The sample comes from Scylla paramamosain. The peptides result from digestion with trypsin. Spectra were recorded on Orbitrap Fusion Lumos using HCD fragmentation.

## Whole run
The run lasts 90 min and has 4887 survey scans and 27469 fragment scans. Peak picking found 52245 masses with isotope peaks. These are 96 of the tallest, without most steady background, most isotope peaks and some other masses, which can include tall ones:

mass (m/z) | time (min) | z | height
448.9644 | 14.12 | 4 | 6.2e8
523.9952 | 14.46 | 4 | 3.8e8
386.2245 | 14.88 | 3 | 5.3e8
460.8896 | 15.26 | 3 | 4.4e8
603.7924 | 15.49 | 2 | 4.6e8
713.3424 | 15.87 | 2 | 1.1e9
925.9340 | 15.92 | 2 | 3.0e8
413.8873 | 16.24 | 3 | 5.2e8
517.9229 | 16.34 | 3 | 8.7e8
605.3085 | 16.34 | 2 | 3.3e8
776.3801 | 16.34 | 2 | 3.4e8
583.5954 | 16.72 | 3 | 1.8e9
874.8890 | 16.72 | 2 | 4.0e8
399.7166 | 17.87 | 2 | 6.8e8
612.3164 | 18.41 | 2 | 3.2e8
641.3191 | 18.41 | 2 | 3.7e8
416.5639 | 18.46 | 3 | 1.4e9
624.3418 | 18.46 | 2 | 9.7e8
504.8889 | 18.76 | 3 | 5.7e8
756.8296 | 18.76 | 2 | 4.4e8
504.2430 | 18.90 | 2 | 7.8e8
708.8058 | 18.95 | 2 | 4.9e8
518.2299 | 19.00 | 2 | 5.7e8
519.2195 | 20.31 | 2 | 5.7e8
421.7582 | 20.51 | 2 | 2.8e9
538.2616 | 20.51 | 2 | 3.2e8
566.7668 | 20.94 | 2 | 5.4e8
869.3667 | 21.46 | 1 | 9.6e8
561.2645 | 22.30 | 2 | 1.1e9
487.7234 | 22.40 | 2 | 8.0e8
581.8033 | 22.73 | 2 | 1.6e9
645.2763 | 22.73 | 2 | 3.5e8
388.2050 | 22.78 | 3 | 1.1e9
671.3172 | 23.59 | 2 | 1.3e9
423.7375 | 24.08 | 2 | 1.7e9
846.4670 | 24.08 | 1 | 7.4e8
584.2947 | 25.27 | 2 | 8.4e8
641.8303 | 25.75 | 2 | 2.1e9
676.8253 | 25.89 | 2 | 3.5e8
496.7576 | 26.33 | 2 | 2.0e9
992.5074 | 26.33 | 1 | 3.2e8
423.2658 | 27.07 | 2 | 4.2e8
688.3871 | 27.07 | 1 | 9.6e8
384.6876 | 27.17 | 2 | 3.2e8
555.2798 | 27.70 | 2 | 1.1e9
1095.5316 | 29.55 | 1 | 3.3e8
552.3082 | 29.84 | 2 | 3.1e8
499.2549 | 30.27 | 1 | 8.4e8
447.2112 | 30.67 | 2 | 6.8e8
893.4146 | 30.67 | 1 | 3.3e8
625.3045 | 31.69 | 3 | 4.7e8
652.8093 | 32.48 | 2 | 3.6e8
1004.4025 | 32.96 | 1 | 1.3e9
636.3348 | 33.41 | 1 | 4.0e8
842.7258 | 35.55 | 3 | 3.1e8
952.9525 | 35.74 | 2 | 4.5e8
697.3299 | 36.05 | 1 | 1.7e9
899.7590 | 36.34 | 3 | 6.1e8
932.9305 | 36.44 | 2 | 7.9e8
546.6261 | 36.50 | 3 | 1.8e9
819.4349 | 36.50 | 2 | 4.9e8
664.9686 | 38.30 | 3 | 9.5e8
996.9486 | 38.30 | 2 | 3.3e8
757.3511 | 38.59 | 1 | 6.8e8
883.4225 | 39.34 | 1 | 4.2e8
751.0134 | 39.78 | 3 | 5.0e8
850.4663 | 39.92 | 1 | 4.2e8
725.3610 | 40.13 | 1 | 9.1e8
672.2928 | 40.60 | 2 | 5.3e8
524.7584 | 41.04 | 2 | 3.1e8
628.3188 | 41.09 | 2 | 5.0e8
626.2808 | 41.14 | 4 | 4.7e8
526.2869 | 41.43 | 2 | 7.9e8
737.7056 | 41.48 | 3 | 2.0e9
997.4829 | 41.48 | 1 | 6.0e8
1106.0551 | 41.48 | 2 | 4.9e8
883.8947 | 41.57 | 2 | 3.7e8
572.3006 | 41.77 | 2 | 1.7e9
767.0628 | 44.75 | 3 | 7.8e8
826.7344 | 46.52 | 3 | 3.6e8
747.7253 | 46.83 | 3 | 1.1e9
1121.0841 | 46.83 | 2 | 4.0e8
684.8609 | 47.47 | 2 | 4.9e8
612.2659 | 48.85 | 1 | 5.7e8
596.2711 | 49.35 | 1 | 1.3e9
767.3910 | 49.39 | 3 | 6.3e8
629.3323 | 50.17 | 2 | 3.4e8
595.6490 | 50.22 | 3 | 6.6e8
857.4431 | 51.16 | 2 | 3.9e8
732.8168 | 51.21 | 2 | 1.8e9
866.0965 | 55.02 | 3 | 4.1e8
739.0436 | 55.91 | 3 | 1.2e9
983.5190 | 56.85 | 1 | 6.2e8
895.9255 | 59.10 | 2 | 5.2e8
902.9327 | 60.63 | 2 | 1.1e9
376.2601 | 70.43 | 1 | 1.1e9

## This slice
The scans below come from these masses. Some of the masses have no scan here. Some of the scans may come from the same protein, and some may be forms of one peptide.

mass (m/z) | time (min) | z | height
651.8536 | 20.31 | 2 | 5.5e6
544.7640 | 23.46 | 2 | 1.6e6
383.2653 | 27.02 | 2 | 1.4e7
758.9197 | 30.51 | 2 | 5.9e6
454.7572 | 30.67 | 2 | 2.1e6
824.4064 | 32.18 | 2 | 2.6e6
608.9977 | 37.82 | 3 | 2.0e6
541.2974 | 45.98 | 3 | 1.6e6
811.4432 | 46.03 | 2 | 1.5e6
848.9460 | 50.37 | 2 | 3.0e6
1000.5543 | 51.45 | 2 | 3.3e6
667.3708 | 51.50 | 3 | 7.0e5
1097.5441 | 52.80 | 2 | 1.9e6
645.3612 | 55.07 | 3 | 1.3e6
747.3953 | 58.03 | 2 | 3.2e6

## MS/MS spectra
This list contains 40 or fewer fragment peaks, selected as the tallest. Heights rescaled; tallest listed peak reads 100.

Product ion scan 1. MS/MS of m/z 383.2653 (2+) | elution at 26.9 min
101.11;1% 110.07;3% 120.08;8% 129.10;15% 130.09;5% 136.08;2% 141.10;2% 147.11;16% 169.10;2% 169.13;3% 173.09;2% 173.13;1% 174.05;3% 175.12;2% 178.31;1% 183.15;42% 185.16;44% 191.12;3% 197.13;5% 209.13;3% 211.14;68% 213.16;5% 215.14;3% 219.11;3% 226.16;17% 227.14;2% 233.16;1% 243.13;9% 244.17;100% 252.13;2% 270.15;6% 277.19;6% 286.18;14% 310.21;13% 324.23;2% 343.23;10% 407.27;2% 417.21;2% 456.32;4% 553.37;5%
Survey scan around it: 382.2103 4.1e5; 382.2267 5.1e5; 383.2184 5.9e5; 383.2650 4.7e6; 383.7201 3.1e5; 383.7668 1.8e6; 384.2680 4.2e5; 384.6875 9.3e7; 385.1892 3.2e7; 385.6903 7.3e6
Marked peaks: 101.11 -> imm(K) | 129.10 -> y1-H2O | 130.09 -> y1-NH3 | 147.11 -> y1 | 169.13 -> internal VP-CO | 183.15 -> internal LP-CO | 185.16 -> a2 | 197.13 -> internal VP | 211.14 -> internal LP | 213.16 -> b2 | 226.16 -> y2-H2O | 227.14 -> y2-NH3 | 244.17 -> y2 | 277.19 -> y5^2+ | 310.21 -> b3 | 324.23 -> internal LPL | 343.23 -> y3 | 407.27 -> internal PLVP | 456.32 -> y4 | 553.37 -> y5
Candidate: VLPLVPK
Certainty: confident

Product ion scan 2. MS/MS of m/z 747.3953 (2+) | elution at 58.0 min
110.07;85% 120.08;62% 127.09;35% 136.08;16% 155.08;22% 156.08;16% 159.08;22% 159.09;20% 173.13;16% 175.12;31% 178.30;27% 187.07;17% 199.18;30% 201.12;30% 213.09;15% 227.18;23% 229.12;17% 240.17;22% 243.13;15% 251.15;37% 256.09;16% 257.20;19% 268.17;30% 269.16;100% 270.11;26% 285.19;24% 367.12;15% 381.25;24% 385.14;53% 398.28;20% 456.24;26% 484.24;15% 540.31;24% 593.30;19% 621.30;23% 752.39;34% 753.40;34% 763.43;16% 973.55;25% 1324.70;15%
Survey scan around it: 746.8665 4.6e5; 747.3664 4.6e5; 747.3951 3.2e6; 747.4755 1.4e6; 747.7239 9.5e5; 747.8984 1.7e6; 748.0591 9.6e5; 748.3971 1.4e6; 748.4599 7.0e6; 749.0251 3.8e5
Marked peaks: 110.07 -> imm(H) | 159.08 -> a2 | 187.07 -> b2 | 251.15 -> y2-H2O | 269.16 -> y2 | 270.11 -> b3-H2O | 385.14 -> b4-H2O | 484.24 -> internal PDTGL | 540.31 -> y5 | 621.30 -> internal PDTGLH | 752.39 -> y7
Candidate: EGTDLLLPDTGLHL
Certainty: leaning

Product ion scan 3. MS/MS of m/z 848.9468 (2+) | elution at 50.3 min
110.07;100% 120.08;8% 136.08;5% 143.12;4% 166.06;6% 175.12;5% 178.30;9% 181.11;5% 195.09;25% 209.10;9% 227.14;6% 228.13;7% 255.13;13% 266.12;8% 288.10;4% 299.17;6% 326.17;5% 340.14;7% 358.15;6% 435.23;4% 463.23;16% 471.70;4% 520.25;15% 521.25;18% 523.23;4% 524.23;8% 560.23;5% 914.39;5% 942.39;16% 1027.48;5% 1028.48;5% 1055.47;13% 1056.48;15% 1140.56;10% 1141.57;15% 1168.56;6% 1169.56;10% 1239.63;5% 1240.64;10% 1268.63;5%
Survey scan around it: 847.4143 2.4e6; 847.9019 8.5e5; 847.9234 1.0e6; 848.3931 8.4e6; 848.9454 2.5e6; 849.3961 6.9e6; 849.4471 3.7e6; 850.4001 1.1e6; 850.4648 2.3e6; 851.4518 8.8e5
Marked peaks: 471.70 -> b9^2+ | 914.39 -> a9 | 942.39 -> b9 | 1027.48 -> a10 | 1028.48 -> a10 13C | 1055.47 -> b10 | 1056.48 -> b10 13C | 1140.56 -> a11 | 1168.56 -> b11
Candidate: SEGDRPGNELIVQAVL
Certainty: tentative

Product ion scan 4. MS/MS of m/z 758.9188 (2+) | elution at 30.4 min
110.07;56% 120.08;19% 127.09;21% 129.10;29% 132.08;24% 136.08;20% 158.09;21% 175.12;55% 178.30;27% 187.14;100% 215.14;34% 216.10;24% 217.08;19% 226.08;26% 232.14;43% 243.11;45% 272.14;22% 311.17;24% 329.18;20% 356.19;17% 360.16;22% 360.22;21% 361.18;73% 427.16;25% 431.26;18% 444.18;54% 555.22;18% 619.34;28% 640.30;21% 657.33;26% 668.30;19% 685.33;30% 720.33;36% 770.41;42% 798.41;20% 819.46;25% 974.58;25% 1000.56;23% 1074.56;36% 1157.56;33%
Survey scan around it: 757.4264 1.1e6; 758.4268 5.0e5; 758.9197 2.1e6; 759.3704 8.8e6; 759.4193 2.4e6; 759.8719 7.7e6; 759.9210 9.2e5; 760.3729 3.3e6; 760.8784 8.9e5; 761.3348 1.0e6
Marked peaks: 129.10 -> y1-H2O | 187.14 -> a2 | 215.14 -> b2 | 311.17 -> b3-H2O | 329.18 -> b3 | 356.19 -> internal LNQ | 360.22 -> y3 | 431.26 -> y4 | 619.34 -> y6 | 819.46 -> y8
Candidate: TLNQLQSLSTANVK
Certainty: fairly confident

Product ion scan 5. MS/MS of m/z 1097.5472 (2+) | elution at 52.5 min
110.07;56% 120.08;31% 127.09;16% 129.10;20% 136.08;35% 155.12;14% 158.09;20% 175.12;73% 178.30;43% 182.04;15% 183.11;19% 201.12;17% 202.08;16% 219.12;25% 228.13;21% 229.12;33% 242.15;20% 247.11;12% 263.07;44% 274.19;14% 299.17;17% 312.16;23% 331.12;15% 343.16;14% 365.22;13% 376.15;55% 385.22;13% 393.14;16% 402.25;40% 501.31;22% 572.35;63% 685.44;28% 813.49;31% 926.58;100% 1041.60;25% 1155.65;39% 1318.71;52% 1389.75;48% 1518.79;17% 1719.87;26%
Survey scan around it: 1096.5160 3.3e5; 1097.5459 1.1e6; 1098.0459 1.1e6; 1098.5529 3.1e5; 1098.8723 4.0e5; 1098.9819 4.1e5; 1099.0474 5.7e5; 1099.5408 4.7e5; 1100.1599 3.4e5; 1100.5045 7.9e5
Marked peaks: 136.08 -> imm(Y) | 158.09 -> y1-NH3 | 175.12 -> y1 | 201.12 -> a2 | 202.08 -> internal SN | 219.12 -> internal M[+15.9949]V-CO | 228.13 -> internal VQ | 229.12 -> b2 | 242.15 -> internal LQ | 247.11 -> internal M[+15.9949]V | 263.07 -> internal DM[+15.9949] | 274.19 -> y2 | 299.17 -> internal AVQ | 312.16 -> b3-CH4SO | 331.12 -> internal SNE | 343.16 -> internal NDL | 376.15 -> b3 | 385.22 -> y3-NH3 | 393.14 -> internal YND | 402.25 -> y3 | 501.31 -> y4 | 572.35 -> y5 | 685.44 -> y6 | 813.49 -> y7 | 926.58 -> y8 | 1041.60 -> y9 | 1155.65 -> y10 | 1318.71 -> y11 | 1389.75 -> y12 | 1518.79 -> y13 | 1719.87 -> y15
Candidate: LDM[+15.9949]VSNEAYNDLQIAVQVR
Certainty: confident

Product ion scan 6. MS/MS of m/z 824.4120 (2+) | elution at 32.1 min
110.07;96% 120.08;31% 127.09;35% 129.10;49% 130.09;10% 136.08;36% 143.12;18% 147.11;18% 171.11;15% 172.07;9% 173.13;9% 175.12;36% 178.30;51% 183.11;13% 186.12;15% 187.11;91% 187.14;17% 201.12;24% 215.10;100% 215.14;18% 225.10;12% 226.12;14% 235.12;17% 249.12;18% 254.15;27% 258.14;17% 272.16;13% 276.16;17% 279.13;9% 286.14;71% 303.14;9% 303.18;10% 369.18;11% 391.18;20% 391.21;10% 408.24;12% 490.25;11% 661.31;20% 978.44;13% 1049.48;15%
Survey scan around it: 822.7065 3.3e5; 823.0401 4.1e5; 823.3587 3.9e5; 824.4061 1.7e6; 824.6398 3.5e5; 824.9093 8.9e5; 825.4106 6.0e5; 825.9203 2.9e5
Marked peaks: 129.10 -> y1-H2O | 130.09 -> y1-NH3 | 147.11 -> y1 | 187.11 -> a2 | 215.10 -> b2 | 254.15 -> internal AVT-H2O | 258.14 -> a3 | 272.16 -> internal AVT | 276.16 -> y2 | 286.14 -> b3 | 391.18 -> y3 | 490.25 -> y4 | 661.31 -> y6 | 978.44 -> y9 | 1049.48 -> y10
Candidate: DVAVTLASTEGNVDEK
Certainty: fairly confident

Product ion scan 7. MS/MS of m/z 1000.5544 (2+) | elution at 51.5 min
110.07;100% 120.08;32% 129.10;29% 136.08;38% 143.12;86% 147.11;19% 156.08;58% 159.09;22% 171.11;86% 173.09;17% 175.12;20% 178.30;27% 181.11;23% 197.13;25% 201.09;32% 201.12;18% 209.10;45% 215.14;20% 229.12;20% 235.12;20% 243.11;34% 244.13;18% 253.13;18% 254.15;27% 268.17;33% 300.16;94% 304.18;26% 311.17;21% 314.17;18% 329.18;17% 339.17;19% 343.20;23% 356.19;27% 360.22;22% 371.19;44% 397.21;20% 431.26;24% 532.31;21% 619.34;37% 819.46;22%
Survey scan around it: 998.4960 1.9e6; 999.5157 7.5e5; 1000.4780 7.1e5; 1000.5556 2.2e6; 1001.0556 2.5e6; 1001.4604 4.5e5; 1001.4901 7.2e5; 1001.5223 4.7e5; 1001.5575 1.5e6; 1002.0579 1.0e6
Compared with scan 4, the neutral mass is about 483.27 Da heavier. Shared peaks include scan 4's y3, y4, y6 and y8.
Marked peaks: 129.10 -> y1-H2O | 143.12 -> a2 | 147.11 -> y1 | 171.11 -> b2 | 300.16 -> b3 | 311.17 -> internal TLN-H2O | 314.17 -> internal EAL | 329.18 -> internal TLN | 343.20 -> y3-NH3 | 356.19 -> internal LNQ | 360.22 -> y3 | 371.19 -> b4 | 431.26 -> y4 | 532.31 -> y5 | 619.34 -> y6 | 819.46 -> y8
Candidate: AVEALTLNQLQSLSTANVK
Certainty: confident

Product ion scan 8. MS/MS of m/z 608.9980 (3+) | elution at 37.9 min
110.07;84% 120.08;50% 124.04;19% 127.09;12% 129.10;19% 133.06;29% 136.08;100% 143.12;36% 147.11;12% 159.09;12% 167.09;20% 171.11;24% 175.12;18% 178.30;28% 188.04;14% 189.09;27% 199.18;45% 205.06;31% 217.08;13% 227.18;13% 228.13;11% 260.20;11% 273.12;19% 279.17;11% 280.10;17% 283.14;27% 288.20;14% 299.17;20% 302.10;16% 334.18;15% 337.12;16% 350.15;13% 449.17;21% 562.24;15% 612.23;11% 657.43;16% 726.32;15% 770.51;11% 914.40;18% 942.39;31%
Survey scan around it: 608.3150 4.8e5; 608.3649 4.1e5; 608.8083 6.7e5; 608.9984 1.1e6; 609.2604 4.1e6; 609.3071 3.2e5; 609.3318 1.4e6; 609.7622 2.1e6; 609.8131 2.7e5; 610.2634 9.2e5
Marked peaks: 129.10 -> y1-H2O | 147.11 -> y1 | 189.09 -> a2 | 217.08 -> b2 | 260.20 -> y2 | 273.12 -> b5^2+ | 657.43 -> y6 | 770.51 -> y7 | 914.40 -> a9 | 942.39 -> b9
Candidate: SEGDRPGNELIVQAVLK
Certainty: confident

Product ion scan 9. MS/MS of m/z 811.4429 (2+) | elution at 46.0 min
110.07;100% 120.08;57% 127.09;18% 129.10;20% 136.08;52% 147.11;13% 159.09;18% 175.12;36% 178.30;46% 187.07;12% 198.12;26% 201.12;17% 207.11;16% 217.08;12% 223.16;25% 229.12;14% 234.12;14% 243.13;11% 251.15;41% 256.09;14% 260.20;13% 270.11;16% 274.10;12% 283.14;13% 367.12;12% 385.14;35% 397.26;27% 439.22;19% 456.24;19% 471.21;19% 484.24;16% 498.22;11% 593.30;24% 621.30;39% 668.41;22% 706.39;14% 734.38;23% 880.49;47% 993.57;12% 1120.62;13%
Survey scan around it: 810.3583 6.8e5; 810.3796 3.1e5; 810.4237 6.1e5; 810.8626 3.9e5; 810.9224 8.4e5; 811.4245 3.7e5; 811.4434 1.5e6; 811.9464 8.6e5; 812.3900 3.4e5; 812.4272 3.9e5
Marked peaks: 110.07 -> imm(H) | 129.10 -> y1-H2O | 147.11 -> y1 | 187.07 -> b2 | 256.09 -> internal GTD-H2O | 260.20 -> y2 | 270.11 -> b3-H2O | 274.10 -> internal GTD | 385.14 -> b4-H2O | 397.26 -> y3 | 484.24 -> internal PDTGL | 498.22 -> b5-H2O | 621.30 -> internal PDTGLH | 668.41 -> y6 | 880.49 -> y8 | 993.57 -> y9
Candidate: EGTDLLLPDTGLHLK
Certainty: confident

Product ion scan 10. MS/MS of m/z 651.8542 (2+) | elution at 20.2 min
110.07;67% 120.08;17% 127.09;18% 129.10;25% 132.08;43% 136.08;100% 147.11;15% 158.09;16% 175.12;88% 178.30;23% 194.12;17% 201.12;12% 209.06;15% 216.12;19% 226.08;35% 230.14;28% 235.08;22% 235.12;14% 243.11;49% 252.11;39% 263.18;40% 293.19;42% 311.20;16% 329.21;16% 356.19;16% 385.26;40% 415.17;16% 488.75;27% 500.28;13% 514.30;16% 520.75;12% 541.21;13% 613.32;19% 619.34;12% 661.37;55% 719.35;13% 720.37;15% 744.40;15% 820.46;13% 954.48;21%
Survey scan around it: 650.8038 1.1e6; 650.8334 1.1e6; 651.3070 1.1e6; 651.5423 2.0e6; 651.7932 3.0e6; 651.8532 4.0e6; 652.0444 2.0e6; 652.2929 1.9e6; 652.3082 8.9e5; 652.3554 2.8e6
Marked peaks: 129.10 -> y1-H2O | 147.11 -> y1 | 226.08 -> b2-NH3 | 243.11 -> b2 | 356.19 -> b3 | 514.30 -> y5-H2O | 619.34 -> y6
Candidate: NQLQSLSTANVK
Certainty: tentative

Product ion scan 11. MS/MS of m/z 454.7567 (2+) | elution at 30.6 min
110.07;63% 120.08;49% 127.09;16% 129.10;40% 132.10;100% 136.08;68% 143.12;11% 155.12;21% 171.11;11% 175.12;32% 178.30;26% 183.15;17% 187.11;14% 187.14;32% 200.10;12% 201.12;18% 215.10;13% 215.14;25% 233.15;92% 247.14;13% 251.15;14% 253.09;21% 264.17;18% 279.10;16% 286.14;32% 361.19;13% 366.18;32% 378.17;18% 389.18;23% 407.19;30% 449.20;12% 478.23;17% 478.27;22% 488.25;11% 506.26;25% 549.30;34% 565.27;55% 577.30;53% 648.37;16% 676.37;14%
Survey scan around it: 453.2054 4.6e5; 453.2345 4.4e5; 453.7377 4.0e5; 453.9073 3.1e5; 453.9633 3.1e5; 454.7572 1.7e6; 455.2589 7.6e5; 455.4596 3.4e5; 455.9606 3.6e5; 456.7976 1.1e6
Marked peaks: 132.10 -> y1 | 136.08 -> imm(Y) | 143.12 -> internal VA-CO | 171.11 -> internal VA | 187.11 -> internal DV-CO | 201.12 -> internal VT | 215.10 -> internal DV | 215.14 -> y2-H2O | 233.15 -> y2 | 264.17 -> a2 | 279.10 -> internal YD | 286.14 -> internal DVA | 378.17 -> internal YDV | 389.18 -> b3-H2O | 407.19 -> b3 | 449.20 -> internal YDVA | 478.27 -> a4 | 488.25 -> b4-H2O | 506.26 -> b4 | 549.30 -> a5 | 577.30 -> b5 | 648.37 -> a6 | 676.37 -> b6
Candidate: KYDVAVTL
Certainty: confident

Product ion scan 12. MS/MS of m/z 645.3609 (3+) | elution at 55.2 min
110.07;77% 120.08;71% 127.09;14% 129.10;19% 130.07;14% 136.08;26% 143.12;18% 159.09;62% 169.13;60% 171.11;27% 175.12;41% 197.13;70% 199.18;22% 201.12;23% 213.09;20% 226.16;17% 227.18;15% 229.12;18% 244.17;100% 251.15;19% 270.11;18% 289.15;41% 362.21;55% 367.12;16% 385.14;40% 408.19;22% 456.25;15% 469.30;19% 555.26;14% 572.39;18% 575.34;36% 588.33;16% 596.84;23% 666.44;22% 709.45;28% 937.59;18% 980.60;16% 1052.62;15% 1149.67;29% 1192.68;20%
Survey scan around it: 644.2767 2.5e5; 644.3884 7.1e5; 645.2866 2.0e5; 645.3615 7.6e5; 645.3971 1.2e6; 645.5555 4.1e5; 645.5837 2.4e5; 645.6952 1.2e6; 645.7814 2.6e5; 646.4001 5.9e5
Marked peaks: 110.07 -> imm(H) | 175.12 -> y1 | 270.11 -> b3-H2O | 385.14 -> b4-H2O | 572.39 -> y4 | 588.33 -> y10-NH3^2+ | 596.84 -> y10^2+ | 709.45 -> y5 | 980.60 -> y8 | 1192.68 -> y10
Candidate: EGTDLLLPDTGLHLK[+43.0058]LR
Certainty: doubtful

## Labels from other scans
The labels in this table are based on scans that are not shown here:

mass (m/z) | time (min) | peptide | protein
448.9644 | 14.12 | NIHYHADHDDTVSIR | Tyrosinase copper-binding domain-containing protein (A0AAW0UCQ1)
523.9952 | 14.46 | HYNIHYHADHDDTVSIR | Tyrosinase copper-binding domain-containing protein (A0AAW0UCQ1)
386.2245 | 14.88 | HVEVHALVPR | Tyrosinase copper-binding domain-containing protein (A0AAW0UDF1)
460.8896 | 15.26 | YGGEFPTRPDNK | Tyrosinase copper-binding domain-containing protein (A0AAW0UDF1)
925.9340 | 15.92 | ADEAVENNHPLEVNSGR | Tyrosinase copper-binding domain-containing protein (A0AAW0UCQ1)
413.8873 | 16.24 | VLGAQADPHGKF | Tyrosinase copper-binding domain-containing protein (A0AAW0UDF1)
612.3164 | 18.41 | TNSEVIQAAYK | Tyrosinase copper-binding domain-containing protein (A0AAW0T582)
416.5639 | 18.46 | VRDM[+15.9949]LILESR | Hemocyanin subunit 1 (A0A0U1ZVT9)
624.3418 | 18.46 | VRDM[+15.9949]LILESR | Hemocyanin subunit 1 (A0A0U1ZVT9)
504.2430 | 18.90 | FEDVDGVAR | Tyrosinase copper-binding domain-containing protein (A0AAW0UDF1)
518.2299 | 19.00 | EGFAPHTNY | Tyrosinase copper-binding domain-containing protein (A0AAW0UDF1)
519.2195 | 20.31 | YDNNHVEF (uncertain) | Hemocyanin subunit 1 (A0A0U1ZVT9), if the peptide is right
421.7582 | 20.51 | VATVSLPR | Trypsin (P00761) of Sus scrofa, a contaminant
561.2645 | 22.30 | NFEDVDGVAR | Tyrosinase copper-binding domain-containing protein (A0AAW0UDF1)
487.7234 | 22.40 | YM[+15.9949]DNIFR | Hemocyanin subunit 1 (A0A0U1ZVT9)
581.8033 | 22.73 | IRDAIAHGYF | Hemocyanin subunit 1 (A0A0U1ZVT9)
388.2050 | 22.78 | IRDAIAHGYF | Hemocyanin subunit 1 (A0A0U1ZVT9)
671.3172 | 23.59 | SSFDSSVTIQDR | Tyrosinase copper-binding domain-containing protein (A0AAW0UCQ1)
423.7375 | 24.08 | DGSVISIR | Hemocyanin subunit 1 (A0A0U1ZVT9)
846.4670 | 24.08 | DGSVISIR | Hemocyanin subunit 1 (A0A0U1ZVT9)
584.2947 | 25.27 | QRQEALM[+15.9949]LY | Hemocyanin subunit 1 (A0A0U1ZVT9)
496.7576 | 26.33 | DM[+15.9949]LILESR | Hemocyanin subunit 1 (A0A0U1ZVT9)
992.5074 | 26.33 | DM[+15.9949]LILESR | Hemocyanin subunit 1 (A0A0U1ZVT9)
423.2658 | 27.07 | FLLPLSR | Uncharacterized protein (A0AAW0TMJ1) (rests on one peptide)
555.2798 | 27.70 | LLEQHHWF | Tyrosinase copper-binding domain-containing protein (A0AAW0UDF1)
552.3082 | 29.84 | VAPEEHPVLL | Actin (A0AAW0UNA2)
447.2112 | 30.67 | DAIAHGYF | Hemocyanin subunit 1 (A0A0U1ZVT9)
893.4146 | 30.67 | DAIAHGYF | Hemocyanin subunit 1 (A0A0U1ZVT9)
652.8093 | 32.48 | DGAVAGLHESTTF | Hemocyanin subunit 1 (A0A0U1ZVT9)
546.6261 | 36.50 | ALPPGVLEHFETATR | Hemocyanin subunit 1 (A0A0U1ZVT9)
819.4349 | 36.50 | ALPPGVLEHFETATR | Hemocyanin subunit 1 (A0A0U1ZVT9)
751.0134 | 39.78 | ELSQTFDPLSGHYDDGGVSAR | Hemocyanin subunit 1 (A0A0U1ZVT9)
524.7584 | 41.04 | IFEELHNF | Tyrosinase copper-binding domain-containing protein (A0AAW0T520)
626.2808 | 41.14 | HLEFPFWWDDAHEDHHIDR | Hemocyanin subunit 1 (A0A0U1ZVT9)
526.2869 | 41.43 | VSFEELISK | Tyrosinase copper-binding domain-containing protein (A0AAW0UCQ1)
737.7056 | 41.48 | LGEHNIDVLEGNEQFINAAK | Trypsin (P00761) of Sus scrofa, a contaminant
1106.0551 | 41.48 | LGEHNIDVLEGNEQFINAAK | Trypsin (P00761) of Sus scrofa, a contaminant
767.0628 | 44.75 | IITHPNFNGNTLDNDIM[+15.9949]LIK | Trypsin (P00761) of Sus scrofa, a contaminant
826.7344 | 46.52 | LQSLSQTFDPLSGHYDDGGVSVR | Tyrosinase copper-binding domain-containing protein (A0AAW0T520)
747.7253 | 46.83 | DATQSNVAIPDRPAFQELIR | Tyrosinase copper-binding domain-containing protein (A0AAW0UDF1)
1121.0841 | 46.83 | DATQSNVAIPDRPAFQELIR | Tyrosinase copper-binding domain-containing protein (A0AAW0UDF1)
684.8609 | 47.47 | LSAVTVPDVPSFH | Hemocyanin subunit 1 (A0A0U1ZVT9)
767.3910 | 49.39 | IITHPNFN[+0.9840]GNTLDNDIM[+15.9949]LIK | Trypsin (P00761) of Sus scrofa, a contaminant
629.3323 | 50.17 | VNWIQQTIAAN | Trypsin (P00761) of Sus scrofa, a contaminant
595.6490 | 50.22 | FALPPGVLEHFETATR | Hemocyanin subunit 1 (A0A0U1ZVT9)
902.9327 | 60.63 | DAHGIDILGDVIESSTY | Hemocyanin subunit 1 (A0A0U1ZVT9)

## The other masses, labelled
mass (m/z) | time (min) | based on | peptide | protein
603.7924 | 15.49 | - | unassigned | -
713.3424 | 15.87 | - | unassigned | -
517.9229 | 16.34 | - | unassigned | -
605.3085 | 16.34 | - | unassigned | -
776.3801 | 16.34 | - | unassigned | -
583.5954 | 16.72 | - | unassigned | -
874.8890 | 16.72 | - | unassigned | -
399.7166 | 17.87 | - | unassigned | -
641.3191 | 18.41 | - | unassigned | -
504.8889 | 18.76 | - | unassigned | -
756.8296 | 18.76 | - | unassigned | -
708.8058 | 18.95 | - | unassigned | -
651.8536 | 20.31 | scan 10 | NQLQSLSTANVK (uncertain) | Clotting protein (A0A3G1VUM8), if the peptide is right
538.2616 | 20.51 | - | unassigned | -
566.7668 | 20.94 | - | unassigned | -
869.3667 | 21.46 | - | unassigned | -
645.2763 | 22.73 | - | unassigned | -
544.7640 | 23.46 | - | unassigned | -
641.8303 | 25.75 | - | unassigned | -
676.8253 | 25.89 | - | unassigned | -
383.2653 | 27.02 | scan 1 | VLPLVPK | Clotting protein (A0A3G1VUM8)
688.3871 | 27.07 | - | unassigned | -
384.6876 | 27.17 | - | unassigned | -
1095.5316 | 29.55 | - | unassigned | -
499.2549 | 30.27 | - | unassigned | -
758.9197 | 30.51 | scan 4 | TLNQLQSLSTANVK | Clotting protein (A0A3G1VUM8)
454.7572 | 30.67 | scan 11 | KYDVAVTL | Clotting protein (A0A3G1VUM8)
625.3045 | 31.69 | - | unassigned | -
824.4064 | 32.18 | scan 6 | DVAVTLASTEGNVDEK | Clotting protein (A0A3G1VUM8)
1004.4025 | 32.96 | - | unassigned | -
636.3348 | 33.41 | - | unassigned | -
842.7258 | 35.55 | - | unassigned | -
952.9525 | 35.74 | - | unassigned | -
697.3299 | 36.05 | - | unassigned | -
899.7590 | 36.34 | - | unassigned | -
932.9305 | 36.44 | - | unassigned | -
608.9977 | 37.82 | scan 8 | SEGDRPGNELIVQAVLK | Clotting protein (A0A3G1VUM8)
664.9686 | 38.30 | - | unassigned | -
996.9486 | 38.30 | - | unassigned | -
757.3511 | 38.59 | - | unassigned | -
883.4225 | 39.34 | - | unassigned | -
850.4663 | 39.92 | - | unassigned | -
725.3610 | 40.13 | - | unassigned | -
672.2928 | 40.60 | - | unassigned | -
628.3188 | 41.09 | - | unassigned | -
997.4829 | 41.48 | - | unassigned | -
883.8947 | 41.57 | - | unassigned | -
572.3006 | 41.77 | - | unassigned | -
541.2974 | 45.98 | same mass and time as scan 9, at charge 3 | EGTDLLLPDTGLHLK | Clotting protein (A0A3G1VUM8)
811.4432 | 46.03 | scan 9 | EGTDLLLPDTGLHLK | Clotting protein (A0A3G1VUM8)
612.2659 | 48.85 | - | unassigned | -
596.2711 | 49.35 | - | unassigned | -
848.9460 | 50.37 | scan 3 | SEGDRPGNELIVQAVL (uncertain) | Clotting protein (A0A3G1VUM8), if the peptide is right
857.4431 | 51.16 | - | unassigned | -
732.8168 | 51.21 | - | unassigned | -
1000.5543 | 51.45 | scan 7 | AVEALTLNQLQSLSTANVK | Clotting protein (A0A3G1VUM8)
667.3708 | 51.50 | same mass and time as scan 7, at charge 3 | AVEALTLNQLQSLSTANVK | Clotting protein (A0A3G1VUM8)
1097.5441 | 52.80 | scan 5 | LDM[+15.9949]VSNEAYNDLQIAVQVR | Clotting protein (A0A3G1VUM8)
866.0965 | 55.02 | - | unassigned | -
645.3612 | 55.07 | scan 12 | EGTDLLLPDTGLHLK[+43.0058]LR (only a guess) | Clotting protein (A0A3G1VUM8), if the peptide is right
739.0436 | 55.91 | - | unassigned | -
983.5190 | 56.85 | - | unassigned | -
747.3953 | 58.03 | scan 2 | EGTDLLLPDTGLHL (uncertain) | Clotting protein (A0A3G1VUM8), if the peptide is right
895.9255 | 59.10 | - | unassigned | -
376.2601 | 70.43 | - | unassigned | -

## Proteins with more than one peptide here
- Scans 1, 4, 5, 6, 7, 8, 9 and 11: 8 peptides of Clotting protein (A0A3G1VUM8). These scans cover residues 985-999, 1148-1165, 1200-1206, 1289-1324 and 1396-1414 of its 1537 residues. Scans 2, 3, 10 and 12 may belong here too.